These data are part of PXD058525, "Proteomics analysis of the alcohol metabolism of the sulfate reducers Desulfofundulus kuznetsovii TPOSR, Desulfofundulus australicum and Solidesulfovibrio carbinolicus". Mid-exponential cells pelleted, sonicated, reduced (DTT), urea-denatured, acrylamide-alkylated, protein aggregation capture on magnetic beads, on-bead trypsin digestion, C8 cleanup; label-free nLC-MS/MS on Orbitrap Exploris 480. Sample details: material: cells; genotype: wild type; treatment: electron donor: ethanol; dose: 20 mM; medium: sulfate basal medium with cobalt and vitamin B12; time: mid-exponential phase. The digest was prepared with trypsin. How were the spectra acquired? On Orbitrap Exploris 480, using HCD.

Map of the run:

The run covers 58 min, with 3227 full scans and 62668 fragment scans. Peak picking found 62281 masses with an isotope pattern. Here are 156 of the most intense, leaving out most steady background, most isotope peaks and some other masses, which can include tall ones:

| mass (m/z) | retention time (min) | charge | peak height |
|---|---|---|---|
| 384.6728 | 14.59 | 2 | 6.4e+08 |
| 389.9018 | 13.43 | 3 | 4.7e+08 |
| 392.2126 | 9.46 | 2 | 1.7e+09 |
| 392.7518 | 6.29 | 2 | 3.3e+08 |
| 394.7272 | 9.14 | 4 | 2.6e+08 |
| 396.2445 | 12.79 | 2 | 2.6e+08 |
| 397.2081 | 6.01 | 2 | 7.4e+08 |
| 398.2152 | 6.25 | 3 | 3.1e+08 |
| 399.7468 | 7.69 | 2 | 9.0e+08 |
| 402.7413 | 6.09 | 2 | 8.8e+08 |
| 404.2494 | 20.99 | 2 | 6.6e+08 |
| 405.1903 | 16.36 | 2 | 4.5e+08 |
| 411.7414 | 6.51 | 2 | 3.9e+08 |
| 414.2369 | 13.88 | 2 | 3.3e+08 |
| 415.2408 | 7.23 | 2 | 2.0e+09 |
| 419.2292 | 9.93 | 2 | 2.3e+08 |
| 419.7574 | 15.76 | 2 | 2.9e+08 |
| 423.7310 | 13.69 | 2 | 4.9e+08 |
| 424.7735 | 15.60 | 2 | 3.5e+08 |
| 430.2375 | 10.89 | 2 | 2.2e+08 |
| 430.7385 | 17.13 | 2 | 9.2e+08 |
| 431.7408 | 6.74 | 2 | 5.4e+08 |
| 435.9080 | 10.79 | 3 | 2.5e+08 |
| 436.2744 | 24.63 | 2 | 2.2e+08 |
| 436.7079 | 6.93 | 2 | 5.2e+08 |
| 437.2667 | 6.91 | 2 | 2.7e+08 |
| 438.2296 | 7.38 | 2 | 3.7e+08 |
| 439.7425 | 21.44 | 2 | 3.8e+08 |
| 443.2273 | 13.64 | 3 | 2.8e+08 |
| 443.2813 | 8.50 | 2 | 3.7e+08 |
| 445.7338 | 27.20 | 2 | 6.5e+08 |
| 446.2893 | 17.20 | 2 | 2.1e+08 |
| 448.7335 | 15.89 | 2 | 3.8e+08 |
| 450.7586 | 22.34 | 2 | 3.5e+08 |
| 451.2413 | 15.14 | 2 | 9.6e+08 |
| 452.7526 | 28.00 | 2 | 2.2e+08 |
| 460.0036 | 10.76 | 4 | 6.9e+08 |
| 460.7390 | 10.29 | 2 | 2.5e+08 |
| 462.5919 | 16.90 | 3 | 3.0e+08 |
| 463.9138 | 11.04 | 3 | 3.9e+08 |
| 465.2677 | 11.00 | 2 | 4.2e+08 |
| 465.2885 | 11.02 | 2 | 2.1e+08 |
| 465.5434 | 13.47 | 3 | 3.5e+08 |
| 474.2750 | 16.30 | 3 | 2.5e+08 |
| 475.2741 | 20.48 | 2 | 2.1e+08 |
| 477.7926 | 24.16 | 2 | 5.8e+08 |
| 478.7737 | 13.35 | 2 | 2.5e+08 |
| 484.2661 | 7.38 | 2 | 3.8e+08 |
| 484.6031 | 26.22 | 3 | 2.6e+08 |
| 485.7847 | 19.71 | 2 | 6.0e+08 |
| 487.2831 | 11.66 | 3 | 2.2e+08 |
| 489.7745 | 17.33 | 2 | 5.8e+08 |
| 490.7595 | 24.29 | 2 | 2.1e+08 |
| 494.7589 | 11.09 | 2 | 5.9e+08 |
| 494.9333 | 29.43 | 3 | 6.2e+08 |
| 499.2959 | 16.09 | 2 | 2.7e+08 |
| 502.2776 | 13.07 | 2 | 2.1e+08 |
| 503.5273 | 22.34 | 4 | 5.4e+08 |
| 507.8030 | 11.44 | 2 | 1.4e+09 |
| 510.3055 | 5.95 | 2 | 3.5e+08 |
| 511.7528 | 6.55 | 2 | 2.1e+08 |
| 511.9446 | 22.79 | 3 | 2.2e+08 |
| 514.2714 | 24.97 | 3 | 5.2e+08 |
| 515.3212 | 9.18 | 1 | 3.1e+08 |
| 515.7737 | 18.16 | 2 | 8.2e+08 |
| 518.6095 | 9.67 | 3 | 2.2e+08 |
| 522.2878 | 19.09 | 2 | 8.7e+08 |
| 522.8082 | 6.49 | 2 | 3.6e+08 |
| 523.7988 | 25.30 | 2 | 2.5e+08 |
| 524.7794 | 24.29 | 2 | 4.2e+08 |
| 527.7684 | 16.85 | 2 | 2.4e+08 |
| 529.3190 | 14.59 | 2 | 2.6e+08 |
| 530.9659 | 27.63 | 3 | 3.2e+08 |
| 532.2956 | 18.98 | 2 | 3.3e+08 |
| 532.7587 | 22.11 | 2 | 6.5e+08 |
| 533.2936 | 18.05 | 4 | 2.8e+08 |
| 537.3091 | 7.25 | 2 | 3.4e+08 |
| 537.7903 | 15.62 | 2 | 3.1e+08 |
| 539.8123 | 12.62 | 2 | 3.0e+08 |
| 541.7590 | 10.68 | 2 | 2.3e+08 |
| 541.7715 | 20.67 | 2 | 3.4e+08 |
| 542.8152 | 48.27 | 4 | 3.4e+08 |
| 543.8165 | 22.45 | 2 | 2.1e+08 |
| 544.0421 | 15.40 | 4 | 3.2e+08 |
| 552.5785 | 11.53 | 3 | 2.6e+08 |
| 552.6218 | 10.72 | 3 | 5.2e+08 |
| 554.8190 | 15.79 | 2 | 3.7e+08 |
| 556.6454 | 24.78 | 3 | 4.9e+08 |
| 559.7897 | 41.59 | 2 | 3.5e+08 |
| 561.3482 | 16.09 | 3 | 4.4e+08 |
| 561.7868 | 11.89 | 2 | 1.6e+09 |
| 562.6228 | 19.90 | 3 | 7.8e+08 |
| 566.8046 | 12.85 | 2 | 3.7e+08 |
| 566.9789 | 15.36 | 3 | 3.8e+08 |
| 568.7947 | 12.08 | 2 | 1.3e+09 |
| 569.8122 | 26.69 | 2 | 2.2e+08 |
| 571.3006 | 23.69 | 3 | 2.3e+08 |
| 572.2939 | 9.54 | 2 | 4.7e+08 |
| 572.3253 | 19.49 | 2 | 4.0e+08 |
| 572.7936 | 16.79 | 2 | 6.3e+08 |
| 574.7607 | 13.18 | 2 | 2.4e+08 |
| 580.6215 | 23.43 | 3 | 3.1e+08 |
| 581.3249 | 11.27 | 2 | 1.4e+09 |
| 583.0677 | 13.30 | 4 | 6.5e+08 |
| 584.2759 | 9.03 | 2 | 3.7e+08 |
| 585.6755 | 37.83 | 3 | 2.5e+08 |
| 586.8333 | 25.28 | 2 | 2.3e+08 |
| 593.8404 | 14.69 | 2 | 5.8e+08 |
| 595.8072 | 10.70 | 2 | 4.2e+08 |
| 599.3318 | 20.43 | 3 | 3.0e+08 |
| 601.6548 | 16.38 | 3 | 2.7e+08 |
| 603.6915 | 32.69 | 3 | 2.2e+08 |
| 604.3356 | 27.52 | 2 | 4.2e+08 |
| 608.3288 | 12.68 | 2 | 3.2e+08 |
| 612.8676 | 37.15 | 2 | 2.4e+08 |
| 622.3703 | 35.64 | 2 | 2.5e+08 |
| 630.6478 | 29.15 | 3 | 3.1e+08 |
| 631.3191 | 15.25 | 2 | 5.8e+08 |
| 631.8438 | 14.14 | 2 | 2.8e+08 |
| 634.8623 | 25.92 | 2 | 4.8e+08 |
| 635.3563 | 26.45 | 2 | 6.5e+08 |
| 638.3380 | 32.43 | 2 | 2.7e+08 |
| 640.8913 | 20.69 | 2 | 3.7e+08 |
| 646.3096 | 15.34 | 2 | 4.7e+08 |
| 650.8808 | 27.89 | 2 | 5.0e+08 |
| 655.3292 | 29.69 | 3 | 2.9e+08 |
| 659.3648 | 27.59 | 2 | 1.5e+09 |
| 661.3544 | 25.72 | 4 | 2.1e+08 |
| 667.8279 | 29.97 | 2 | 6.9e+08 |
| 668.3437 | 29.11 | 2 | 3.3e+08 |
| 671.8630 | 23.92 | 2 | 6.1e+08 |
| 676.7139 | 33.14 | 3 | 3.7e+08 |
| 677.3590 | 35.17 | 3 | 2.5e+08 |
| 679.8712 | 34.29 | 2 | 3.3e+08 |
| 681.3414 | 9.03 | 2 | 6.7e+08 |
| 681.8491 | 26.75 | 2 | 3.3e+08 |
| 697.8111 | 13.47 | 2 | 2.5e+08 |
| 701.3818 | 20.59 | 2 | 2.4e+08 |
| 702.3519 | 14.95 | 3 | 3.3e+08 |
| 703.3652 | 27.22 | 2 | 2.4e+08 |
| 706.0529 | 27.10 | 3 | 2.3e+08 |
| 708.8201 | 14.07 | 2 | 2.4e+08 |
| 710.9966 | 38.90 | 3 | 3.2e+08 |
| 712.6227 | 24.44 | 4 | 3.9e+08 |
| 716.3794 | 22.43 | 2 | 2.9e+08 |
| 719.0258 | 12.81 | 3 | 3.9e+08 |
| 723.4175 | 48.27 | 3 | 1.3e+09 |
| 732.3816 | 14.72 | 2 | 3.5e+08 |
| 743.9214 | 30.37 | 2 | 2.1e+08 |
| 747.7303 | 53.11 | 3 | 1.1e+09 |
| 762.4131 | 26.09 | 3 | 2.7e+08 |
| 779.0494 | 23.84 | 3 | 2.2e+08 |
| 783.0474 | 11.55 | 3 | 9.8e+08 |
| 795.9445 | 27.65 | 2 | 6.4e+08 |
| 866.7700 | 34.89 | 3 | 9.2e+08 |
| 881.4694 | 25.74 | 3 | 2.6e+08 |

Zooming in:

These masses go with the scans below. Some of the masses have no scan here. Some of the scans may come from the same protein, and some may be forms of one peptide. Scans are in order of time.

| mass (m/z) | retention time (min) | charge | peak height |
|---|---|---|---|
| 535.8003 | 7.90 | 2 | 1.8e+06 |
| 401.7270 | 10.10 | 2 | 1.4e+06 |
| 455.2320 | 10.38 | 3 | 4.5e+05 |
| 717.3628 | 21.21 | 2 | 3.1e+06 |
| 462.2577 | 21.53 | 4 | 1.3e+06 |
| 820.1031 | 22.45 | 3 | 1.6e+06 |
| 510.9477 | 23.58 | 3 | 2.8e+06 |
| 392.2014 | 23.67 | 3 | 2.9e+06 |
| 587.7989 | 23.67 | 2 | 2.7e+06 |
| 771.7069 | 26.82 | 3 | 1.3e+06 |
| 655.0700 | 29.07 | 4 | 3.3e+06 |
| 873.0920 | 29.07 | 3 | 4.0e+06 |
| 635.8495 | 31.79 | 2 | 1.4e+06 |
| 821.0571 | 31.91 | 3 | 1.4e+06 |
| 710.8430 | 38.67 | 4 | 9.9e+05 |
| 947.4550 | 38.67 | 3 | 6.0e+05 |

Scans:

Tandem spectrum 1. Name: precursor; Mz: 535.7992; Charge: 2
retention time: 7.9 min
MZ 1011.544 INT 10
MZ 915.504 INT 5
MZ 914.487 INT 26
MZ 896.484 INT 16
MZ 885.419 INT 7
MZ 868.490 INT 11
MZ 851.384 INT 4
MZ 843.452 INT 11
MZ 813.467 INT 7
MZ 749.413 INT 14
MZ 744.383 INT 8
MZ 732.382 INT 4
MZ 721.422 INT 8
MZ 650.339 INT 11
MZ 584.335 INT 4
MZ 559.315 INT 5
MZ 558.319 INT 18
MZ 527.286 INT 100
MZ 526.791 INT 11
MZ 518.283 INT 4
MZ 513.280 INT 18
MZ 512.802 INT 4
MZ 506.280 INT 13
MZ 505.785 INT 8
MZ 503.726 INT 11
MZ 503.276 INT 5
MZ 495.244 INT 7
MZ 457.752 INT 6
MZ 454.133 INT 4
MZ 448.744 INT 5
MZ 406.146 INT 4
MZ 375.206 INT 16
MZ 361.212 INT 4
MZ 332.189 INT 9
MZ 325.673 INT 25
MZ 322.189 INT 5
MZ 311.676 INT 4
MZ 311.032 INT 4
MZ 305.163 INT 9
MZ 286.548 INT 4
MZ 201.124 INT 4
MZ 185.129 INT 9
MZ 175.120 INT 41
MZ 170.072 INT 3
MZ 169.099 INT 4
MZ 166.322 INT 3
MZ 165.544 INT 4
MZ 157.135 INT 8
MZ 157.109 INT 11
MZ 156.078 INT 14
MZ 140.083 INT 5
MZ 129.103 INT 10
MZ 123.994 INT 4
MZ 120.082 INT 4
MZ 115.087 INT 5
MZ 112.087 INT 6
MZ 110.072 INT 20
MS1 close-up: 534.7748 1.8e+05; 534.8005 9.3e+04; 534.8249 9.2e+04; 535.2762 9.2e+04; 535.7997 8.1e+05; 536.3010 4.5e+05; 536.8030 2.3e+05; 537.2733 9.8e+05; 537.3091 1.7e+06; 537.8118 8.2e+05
Candidate peptides: {"RAVGEHVFR": "near certain"}
Peaks accounted for: 110.07 is imm(H), 112.09 is imm(R-NH3), 120.08 is imm(F), 157.11 is y1-H2O, 175.12 is y1, 305.16 is y2-NH3, 322.19 is y2, 325.67 is b6 2+, 375.21 is b7 2+, 448.74 is b8 2+, 457.75 is y8 2+, 513.28 is b5, 526.79 is p-H2O 2+, 527.29 is p-NH3 2+, 558.32 is y4, 650.34 is b6, 732.38 is b7-NH3, 744.38 is y6, 749.41 is b7, 843.45 is y7, 896.48 is b8, 914.49 is y8

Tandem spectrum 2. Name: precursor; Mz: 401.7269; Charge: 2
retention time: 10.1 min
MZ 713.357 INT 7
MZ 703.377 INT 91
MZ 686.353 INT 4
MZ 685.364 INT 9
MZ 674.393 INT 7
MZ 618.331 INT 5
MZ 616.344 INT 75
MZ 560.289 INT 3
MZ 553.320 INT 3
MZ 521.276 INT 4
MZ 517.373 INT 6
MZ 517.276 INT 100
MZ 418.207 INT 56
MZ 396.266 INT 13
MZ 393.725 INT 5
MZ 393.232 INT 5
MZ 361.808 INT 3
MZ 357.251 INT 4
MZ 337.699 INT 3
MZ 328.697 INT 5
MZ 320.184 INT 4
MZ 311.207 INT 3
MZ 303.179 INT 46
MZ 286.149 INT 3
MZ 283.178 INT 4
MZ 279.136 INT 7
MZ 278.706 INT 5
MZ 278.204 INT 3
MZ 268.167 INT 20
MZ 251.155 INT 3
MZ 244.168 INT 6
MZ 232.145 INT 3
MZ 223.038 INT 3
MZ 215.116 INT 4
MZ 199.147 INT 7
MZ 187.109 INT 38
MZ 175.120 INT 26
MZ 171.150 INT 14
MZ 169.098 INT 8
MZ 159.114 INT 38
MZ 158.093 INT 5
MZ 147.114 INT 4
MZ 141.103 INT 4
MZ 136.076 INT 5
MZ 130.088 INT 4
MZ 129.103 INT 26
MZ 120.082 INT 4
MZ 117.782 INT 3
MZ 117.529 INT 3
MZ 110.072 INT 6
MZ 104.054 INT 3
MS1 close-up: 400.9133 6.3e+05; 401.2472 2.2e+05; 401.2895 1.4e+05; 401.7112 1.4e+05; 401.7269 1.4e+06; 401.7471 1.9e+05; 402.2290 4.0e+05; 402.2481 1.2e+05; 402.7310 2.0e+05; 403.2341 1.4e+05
Candidate peptides: {"VSVVDAGR": "near certain"}
Peaks accounted for: 158.09 is y1-NH3, 159.11 is a2, 169.10 is b2-H2O, 171.15 is internal VV-CO, 175.12 is y1, 187.11 is b2, 199.15 is internal VV, 215.12 is y2-NH3, 232.15 is y2, 268.17 is b3-H2O, 286.15 is y3-NH3, 303.18 is y3, 418.21 is y4, 517.28 is y5, 616.34 is y6, 685.36 is y7-H2O, 686.35 is y7-NH3, 703.38 is y7

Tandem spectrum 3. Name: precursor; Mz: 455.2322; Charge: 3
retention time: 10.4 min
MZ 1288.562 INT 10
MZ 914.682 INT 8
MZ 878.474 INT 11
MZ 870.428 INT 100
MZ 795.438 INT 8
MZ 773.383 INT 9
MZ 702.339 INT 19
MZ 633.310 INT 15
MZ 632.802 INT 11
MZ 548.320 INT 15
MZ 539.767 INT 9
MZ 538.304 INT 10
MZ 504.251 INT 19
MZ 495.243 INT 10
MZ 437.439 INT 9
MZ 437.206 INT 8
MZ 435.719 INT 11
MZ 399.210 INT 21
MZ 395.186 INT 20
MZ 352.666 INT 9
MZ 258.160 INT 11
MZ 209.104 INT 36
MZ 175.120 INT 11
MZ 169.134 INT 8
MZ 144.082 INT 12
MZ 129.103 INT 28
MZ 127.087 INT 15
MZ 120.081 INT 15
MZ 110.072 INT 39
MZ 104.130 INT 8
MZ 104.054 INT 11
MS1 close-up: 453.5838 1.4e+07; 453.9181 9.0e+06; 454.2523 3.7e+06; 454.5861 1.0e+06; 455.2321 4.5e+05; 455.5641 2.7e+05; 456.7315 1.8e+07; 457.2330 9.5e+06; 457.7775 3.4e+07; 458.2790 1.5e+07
Candidate peptides: {"VWAHPATAMSHR": "near certain"}
Peaks accounted for: 104.05 is imm(M), 110.07 is imm(H), 175.12 is y1, 209.10 is internal AH, 258.16 is a2, 395.19 is internal WAH, 399.21 is y3, 435.72 is y8 2+, 495.24 is y9-H2O 2+, 504.25 is y9 2+, 539.77 is y10 2+, 632.80 is y11 2+, 702.34 is y6, 773.38 is y7, 870.43 is y8

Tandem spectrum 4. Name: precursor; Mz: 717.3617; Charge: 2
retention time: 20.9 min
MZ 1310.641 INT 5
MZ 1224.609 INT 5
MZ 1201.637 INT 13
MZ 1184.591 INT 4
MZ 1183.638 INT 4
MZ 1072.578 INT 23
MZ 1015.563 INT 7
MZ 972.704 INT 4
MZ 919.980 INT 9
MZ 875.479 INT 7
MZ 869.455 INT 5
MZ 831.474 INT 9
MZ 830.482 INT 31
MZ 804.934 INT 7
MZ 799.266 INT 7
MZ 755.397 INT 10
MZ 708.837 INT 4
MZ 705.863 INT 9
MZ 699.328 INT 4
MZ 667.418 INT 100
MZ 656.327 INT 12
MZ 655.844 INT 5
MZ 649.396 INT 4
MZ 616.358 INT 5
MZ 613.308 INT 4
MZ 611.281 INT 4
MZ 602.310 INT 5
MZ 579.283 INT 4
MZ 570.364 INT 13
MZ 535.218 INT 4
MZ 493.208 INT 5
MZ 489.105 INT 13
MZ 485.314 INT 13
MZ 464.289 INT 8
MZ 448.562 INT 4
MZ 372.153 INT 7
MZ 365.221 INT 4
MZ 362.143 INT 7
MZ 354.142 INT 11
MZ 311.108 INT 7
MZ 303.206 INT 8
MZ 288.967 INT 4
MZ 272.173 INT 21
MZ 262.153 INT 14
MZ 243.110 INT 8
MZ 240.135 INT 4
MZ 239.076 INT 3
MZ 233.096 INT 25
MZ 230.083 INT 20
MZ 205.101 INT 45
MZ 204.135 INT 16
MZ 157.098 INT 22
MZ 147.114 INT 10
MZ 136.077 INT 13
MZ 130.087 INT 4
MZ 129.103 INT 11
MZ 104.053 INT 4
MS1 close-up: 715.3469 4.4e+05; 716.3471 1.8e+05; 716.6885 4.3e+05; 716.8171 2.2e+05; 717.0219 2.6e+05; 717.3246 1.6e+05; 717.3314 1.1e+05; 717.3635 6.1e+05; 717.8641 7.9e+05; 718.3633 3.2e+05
Candidate peptides: {"TMEGGQYPPGLVGK": "near certain"}
Peaks accounted for: 104.05 is imm(M), 129.10 is y1-H2O, 130.09 is y1-NH3, 136.08 is imm(Y), 147.11 is y1, 157.10 is internal VG, 204.14 is y2, 205.10 is a2, 233.10 is b2, 243.11 is internal GGQ, 303.21 is y3, 362.14 is b3, 365.22 is internal PPGL, 372.15 is internal EGGQ, 464.29 is internal PPGLV, 570.36 is y6, 667.42 is y7, 830.48 is y8, 1015.56 is y10, 1072.58 is y11, 1184.59 is y12-NH3, 1201.64 is y12

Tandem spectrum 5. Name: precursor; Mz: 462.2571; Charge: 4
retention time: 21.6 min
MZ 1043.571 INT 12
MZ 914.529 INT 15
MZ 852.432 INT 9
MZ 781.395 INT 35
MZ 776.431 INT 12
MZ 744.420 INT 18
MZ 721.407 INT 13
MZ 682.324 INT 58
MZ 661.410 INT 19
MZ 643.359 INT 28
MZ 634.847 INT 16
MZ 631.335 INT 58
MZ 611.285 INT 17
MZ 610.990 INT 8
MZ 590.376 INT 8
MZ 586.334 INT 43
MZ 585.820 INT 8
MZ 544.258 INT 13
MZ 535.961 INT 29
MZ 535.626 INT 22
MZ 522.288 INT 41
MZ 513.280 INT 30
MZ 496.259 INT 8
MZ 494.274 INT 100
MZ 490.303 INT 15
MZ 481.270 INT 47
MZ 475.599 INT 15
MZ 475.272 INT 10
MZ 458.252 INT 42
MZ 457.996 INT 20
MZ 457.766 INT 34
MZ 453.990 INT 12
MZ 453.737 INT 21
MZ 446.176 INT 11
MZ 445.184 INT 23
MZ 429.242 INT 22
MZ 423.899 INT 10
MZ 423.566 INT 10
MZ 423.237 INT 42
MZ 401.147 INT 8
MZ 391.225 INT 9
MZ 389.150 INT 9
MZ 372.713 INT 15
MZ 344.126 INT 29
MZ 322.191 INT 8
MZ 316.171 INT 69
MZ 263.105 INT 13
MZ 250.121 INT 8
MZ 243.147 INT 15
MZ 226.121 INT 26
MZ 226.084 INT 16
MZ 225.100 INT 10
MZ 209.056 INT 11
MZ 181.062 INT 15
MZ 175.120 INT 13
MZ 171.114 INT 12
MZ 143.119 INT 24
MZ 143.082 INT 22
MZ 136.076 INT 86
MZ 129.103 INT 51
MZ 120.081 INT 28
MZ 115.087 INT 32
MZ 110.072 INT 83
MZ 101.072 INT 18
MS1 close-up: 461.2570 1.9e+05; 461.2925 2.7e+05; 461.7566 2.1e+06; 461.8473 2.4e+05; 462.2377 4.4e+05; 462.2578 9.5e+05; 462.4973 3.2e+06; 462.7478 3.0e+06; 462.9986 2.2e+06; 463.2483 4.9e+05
Candidate peptides: no peptide assigned

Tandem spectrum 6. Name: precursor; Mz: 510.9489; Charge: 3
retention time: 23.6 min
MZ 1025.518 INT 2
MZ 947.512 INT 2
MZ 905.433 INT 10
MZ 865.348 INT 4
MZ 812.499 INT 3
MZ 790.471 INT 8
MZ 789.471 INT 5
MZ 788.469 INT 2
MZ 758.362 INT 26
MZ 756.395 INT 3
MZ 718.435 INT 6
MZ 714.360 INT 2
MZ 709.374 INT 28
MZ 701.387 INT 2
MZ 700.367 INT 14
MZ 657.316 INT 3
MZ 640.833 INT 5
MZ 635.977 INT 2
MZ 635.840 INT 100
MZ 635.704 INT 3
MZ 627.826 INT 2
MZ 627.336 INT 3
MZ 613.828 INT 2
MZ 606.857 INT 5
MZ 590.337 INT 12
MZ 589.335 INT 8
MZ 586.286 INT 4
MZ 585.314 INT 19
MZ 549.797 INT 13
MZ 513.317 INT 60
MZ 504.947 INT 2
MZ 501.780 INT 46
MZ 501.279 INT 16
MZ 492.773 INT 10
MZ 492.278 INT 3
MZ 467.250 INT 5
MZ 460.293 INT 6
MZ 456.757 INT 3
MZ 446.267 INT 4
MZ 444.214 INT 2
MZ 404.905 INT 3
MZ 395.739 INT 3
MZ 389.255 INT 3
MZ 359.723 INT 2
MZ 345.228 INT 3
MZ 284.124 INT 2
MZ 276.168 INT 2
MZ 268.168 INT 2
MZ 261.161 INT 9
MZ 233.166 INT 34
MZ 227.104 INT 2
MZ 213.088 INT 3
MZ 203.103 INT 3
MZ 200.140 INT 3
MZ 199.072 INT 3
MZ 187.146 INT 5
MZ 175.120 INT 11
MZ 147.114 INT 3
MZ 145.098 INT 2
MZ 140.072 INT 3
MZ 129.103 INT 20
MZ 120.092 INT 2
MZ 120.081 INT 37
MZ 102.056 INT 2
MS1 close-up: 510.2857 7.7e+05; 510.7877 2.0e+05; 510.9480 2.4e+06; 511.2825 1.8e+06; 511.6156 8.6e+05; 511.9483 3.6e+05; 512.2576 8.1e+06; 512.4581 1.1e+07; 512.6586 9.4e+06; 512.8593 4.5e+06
Candidate peptides: {"LFTAWRQDPAVAR": "near certain"}
Peaks accounted for: 120.08 is imm(F), 175.12 is y1, 213.09 is internal DP, 233.17 is a2, 261.16 is b2, 268.17 is internal PAV, 284.12 is internal DPA, 345.23 is y3, 456.76 is y8 2+, 504.95 is p-H2O 3+, 513.32 is y5, 549.80 is y9 2+, 585.31 is y10 2+, 635.84 is y11 2+, 700.37 is y12-H2O 2+, 709.37 is y12 2+

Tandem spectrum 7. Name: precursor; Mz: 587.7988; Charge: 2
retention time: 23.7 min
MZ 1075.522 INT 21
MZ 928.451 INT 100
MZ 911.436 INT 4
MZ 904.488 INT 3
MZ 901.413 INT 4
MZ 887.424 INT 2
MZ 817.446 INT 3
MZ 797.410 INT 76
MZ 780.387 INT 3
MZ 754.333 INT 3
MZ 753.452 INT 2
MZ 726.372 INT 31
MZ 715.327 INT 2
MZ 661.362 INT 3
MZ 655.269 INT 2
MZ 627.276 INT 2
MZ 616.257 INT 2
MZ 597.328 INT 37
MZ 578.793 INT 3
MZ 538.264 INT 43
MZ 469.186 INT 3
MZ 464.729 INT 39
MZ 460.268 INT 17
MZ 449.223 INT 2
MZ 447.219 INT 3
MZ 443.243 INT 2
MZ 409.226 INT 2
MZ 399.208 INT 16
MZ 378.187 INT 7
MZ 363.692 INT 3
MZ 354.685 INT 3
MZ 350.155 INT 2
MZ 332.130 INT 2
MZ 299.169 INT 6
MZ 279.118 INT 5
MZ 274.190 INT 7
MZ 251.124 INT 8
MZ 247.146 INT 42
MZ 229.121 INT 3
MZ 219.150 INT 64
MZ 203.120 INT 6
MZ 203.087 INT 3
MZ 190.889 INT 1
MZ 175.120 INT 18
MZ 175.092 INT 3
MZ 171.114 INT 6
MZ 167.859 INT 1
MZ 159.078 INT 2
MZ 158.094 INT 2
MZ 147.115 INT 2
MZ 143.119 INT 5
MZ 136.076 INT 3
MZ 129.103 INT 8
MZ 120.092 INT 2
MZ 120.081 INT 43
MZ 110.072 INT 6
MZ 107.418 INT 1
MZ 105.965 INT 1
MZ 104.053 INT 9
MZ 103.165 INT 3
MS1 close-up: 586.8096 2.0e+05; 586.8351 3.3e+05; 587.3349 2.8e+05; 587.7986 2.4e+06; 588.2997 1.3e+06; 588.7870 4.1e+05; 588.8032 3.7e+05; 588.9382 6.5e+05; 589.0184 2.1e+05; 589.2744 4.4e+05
Candidate peptides: {"VFMAEHWVR": "near certain"}
Peaks accounted for: 104.05 is imm(M), 110.07 is imm(H), 120.08 is imm(F), 158.09 is y1-NH3, 175.09 is internal MA-CO, 175.12 is y1, 203.09 is internal MA, 219.15 is a2, 247.15 is b2, 251.12 is internal FM-CO, 274.19 is y2, 279.12 is internal FM, 299.17 is y4 2+, 332.13 is internal MAE, 350.16 is internal FMA, 354.69 is y5-H2O 2+, 363.69 is y5 2+, 378.19 is b3, 399.21 is y6 2+, 443.24 is y3-NH3, 449.22 is b4, 460.27 is y3, 464.73 is y7 2+, 469.19 is internal MAEH, 538.26 is y8 2+, 578.79 is p-H2O 2+, 597.33 is y4, 715.33 is b6, 726.37 is y5, 780.39 is y6-NH3, 797.41 is y6, 901.41 is b7, 928.45 is y7, 1075.52 is y8

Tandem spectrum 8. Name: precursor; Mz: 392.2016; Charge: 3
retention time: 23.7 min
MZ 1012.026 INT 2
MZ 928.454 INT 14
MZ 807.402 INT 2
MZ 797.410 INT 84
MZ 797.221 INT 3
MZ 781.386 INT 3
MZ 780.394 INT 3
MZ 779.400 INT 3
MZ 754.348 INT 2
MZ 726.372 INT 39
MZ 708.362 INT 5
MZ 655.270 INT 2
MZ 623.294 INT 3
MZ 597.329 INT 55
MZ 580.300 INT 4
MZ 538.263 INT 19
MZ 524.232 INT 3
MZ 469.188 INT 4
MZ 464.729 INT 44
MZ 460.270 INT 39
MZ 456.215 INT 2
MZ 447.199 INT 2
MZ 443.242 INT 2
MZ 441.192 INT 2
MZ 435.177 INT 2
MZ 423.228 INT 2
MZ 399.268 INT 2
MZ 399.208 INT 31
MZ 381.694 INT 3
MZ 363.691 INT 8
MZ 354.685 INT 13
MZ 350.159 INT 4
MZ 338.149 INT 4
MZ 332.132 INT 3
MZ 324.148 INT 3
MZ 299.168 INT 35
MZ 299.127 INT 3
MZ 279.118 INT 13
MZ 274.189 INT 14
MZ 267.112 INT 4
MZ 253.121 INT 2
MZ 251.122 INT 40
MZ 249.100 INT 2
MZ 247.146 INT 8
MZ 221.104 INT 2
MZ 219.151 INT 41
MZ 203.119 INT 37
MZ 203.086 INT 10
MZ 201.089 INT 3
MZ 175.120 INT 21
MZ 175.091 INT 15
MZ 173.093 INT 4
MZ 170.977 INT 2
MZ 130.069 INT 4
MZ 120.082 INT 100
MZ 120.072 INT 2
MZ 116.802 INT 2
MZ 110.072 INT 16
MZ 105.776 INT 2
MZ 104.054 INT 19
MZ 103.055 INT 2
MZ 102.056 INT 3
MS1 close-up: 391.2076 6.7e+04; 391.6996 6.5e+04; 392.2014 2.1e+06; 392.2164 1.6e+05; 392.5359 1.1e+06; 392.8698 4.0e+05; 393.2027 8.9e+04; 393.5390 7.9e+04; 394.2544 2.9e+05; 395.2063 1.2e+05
The same neutral mass as scan 7, in a different charge state and at about the same time. Recurring here: that scan's y4 2+, y5, y5 2+, y6, y6 2+, y7, y7 2+ and y8 2+.
Candidate peptides: {"VFMAEHWVR": "near certain"}
Peaks accounted for: 102.06 is imm(E), 104.05 is imm(M), 110.07 is imm(H), 120.08 is imm(F), 173.09 is internal AE-CO, 175.09 is internal MA-CO, 175.12 is y1, 201.09 is internal AE, 203.09 is internal MA, 219.15 is a2, 247.15 is b2, 249.10 is internal EH-H2O, 251.12 is internal FM-CO, 267.11 is internal EH, 274.19 is y2, 279.12 is internal FM, 299.17 is y4 2+, 324.15 is internal HW, 332.13 is internal MAE, 338.15 is internal AEH, 354.69 is y5-H2O 2+, 363.69 is y5 2+, 399.21 is y6 2+, 443.24 is y3-NH3, 456.22 is y7-NH3 2+, 460.27 is y3, 464.73 is y7 2+, 469.19 is internal MAEH, 524.23 is internal AEHW, 538.26 is y8 2+, 580.30 is y4-NH3, 597.33 is y4, 708.36 is y5-H2O, 726.37 is y5, 779.40 is y6-H2O, 797.41 is y6, 928.45 is y7

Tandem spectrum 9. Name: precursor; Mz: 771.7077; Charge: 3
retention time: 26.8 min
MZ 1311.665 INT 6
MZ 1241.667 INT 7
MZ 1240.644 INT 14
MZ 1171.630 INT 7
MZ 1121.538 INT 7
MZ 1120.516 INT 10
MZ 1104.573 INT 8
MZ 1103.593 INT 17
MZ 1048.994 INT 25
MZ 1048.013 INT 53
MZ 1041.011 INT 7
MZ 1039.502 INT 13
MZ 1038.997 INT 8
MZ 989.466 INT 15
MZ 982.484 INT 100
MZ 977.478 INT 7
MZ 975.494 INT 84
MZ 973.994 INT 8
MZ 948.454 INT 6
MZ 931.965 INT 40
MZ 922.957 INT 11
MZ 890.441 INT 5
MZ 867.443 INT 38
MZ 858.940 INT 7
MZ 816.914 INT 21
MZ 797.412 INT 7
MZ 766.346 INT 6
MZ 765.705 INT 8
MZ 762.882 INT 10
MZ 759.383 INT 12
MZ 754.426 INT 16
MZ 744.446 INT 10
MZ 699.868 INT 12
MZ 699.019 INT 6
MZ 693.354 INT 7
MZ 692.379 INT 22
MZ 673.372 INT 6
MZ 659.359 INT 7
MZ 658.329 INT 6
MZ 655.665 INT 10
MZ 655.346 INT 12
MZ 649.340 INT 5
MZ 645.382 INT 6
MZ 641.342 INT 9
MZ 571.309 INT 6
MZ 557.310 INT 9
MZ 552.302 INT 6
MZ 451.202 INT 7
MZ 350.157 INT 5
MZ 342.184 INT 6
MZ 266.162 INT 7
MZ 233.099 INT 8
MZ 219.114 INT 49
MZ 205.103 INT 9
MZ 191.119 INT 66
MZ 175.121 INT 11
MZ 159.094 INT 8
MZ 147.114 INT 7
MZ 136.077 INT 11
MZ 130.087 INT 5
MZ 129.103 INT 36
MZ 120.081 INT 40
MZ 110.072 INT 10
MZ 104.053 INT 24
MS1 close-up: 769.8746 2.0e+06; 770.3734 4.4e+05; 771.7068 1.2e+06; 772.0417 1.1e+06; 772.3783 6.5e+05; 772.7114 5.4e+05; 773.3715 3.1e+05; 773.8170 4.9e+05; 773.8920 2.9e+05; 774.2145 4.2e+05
Candidate peptides: {"AFMTETSFSAHKPADFAGLER": "near certain"}
Peaks accounted for: 104.05 is imm(M), 110.07 is imm(H), 120.08 is imm(F), 175.12 is y1, 191.12 is a2, 205.10 is internal MT-CO, 219.11 is b2, 233.10 is internal MT, 266.16 is internal HK, 350.16 is b3, 451.20 is b4, 552.30 is y10 2+, 692.38 is y6, 699.87 is y13 2+, 765.71 is p-H2O 3+, 816.91 is y15 2+, 858.94 is y16-NH3 2+, 867.44 is y16 2+, 922.96 is y17-H2O 2+, 931.97 is y17 2+, 975.49 is y9, 982.48 is y18 2+, 1039.00 is y19-H2O 2+, 1039.50 is y19-NH3 2+, 1048.01 is y19 2+, 1103.59 is y10, 1121.54 is y20 2+, 1240.64 is y11, 1311.67 is y12

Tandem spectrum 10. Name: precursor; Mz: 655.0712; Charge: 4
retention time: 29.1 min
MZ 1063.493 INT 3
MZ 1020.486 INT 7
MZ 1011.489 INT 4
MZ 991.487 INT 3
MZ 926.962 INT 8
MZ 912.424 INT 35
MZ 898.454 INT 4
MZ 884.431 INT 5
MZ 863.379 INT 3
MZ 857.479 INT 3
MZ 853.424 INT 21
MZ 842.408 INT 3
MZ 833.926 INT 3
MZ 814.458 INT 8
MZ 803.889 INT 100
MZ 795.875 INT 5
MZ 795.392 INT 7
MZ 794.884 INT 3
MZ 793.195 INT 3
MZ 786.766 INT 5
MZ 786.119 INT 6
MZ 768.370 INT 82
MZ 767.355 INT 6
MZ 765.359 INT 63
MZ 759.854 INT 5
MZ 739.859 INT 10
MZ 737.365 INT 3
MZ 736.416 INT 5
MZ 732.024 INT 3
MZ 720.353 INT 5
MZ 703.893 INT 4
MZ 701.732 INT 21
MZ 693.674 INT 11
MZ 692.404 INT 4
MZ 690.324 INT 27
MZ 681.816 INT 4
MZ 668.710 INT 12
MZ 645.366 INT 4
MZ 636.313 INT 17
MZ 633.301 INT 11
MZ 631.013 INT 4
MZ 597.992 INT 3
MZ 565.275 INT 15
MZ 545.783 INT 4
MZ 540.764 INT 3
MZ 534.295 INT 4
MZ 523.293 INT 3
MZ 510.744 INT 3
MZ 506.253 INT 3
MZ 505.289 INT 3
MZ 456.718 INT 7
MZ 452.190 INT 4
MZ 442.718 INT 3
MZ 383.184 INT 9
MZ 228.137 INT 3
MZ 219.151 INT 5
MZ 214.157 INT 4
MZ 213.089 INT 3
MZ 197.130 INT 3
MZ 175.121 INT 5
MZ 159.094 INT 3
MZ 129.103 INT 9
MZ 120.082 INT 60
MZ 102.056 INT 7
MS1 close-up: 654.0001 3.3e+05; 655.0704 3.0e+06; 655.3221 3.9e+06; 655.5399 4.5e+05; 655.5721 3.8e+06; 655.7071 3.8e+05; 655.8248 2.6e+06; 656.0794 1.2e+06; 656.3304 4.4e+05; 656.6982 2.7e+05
Candidate peptides: {"AHDAGLAEFVAGVNGQSIDMESSRR": "near certain"}
Peaks accounted for: 102.06 is imm(E), 120.08 is imm(F), 175.12 is y1, 228.14 is internal VAG, 383.18 is b8 2+, 452.19 is b5, 456.72 is b9 2+, 505.29 is y4, 506.25 is b10 2+, 540.76 is y9 2+, 565.28 is b6, 633.30 is y11 2+, 636.31 is b7, 681.82 is y12-NH3 2+, 690.32 is y12 2+, 737.37 is a8, 739.86 is y13 2+, 759.85 is y14-NH3 2+, 765.36 is b8, 768.37 is y14 2+, 794.88 is y15-H2O 2+, 803.89 is y15 2+, 853.42 is y16 2+, 863.38 is y7-NH3, 884.43 is a9, 912.42 is b9, 926.96 is b19 2+, 991.49 is y18 2+, 1011.49 is b10, 1063.49 is y9-NH3

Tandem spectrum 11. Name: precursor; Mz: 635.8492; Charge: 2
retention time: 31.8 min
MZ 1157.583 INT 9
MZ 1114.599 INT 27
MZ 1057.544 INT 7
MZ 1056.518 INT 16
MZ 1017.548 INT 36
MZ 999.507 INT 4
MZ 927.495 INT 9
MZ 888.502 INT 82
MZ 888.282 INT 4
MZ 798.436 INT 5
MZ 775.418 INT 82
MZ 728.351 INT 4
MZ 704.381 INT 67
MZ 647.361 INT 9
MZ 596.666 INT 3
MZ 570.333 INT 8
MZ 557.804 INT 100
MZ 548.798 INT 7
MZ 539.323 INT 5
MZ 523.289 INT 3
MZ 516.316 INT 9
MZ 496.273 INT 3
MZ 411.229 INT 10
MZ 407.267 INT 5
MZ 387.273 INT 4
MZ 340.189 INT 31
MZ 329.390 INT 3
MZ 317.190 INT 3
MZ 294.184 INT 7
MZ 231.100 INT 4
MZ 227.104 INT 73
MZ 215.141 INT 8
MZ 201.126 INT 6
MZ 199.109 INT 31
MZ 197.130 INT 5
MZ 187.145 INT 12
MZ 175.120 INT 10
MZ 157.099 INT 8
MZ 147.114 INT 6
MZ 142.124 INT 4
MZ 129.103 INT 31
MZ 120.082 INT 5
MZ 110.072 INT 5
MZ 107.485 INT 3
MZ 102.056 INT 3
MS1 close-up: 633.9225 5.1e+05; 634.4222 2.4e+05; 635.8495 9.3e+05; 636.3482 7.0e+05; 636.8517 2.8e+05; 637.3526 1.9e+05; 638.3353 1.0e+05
Candidate peptides: {"GVPELAGMEVLR": "near certain"}
Peaks accounted for: 102.06 is imm(E), 129.10 is a2, 157.10 is b2, 175.12 is y1, 197.13 is internal VP, 199.11 is internal PE-CO, 227.10 is internal PE, 340.19 is internal PEL, 387.27 is y3, 411.23 is internal PELA, 516.32 is y4, 548.80 is y10-H2O 2+, 557.80 is y10 2+, 647.36 is y5, 704.38 is y6, 775.42 is y7, 888.50 is y8, 1017.55 is y9, 1114.60 is y10

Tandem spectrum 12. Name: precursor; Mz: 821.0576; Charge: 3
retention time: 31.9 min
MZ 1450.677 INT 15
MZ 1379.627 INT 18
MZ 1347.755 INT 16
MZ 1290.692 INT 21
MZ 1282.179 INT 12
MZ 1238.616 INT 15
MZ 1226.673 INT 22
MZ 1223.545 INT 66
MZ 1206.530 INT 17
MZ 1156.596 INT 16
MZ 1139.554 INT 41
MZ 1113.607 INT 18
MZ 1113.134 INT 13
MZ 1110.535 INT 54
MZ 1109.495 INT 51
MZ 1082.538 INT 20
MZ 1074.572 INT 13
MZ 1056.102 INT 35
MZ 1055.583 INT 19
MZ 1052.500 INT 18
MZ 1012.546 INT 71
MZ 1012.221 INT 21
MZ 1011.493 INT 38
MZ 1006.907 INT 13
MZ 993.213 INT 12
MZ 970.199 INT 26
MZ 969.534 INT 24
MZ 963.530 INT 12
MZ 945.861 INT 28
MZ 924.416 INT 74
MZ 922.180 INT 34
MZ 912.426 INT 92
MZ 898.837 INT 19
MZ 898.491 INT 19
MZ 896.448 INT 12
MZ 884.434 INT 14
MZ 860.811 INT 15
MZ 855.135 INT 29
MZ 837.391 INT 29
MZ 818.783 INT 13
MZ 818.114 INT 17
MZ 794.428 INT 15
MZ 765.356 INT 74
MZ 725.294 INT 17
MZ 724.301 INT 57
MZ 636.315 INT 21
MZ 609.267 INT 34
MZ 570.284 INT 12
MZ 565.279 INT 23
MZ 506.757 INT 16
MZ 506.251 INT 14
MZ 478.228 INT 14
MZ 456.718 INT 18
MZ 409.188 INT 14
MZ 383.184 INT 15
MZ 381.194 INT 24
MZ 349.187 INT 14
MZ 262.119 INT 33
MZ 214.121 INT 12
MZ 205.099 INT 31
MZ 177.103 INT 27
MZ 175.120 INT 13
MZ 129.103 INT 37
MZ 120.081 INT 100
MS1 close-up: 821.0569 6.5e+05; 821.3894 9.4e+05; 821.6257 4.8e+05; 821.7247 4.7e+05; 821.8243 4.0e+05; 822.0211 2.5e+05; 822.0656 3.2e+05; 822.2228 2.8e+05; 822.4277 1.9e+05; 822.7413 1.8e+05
Relative to scan 10, the neutral mass is about 156.10 Da lighter. Shared peaks include that scan's b7, b8, b8 2+, b9, b9 2+, b10, b10 2+ and y1. Shifted by that mass: that scan's y4 to 349.19 (y3 here).
Candidate peptides: {"AHDAGLAEFVAGVNGQSIDMESSR": "near certain"}
Peaks accounted for: 120.08 is imm(F), 175.12 is y1, 214.12 is internal VN, 349.19 is y3, 383.18 is b8 2+, 456.72 is b9 2+, 478.23 is y4, 506.25 is b10 2+, 506.76 is b10 2+ 13C, 565.28 is b6, 570.28 is b12 2+, 609.27 is y5, 636.32 is b7, 724.30 is y6, 765.36 is b8, 837.39 is y7, 884.43 is a9, 912.43 is b9, 924.42 is y8, 1011.49 is b10, 1082.54 is b11, 1109.50 is y10, 1139.55 is b12, 1206.53 is y11-NH3, 1223.55 is y11, 1238.62 is b13, 1379.63 is y13, 1450.68 is y14

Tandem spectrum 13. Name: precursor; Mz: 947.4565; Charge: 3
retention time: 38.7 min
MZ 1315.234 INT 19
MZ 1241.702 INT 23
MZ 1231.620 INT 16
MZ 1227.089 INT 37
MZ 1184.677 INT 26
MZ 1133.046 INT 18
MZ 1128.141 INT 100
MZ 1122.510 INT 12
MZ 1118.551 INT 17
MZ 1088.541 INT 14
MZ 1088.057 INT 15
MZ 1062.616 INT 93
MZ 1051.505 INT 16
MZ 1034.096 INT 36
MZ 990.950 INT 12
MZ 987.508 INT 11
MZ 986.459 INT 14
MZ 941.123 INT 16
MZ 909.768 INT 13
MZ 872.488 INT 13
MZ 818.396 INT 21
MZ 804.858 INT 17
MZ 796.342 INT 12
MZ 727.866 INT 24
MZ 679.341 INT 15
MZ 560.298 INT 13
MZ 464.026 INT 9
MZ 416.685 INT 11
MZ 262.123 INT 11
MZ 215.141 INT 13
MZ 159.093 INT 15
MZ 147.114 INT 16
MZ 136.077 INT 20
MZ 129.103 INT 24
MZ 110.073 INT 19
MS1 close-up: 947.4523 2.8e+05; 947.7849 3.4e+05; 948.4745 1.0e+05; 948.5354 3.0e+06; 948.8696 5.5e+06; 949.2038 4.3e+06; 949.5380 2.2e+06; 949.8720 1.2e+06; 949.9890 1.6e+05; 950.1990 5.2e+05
Candidate peptides: {"FGGWKYEVGNMDHSIMQGIEWAQR picked at isotope +1": "very likely"}
Peaks accounted for: 110.07 is imm(H), 136.08 is imm(Y), 159.09 is imm(W), 262.12 is b3, 560.30 is y4, 796.34 is b14-NH3 2+, 804.86 is b14 2+, 941.12 is p-H2O 3+, 986.46 is y17 2+, 987.51 is y8, 990.95 is b17 2+, 1118.55 is y9, 1231.62 is y10

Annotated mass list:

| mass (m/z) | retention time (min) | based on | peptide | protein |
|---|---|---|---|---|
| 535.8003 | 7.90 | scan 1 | RAVGEHVFR | Uncharacterized protein (A0A4P6HPN7) |
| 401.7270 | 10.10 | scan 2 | VSVVDAGR | Amine oxidase (A0A4P6HIY4) |
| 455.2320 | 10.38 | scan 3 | VWAHPATAMSHR | Amine oxidase (A0A4P6HIY4) |
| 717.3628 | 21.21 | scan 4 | TMEGGQYPPGLVGK | Uncharacterized protein (A0A4P6HPN7) |
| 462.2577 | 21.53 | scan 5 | unknown | - |
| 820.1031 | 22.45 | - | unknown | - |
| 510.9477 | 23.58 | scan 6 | LFTAWRQDPAVAR | Uncharacterized protein (A0A4P6HPN7) |
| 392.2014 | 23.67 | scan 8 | VFMAEHWVR | Uncharacterized protein (A0A4P6HPN7) |
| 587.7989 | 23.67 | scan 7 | VFMAEHWVR | Uncharacterized protein (A0A4P6HPN7) |
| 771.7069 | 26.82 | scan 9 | AFMTETSFSAHKPADFAGLER | Amine oxidase (A0A4P6HIY4) |
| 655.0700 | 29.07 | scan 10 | AHDAGLAEFVAGVNGQSIDMESSRR | Uncharacterized protein (A0A4P6HPN7) |
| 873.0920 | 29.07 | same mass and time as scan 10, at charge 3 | AHDAGLAEFVAGVNGQSIDMESSRR | Uncharacterized protein (A0A4P6HPN7) |
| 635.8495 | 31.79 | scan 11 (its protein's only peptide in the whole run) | GVPELAGMEVLR | EVE domain-containing protein (A0A4P6HNW9) (rests on one peptide) |
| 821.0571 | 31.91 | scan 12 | AHDAGLAEFVAGVNGQSIDMESSR | Uncharacterized protein (A0A4P6HPN7) |
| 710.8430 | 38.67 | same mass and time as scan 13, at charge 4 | FGGWKYEVGNMDHSIMQGIEWAQR picked at isotope +1 | Amine oxidase (A0A4P6HIY4) |
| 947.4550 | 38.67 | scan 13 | FGGWKYEVGNMDHSIMQGIEWAQR picked at isotope +1 | Amine oxidase (A0A4P6HIY4) |

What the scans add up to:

- Scans 1, 4, 6, 7, 8, 10 and 12: 6 peptides of Uncharacterized protein (C3Y92_19315, A0A4P6HPN7, Solidesulfovibrio carbinolicus). These scans cover residues 14-22, 47-93 and 131-143 of its 163 residues.
- Scans 2, 3, 9 and 13: 4 peptides of Amine oxidase (C3Y92_04420, A0A4P6HIY4, Solidesulfovibrio carbinolicus). These scans cover residues 161-172, 178-185, 343-363 and 424-447 of its 459 residues.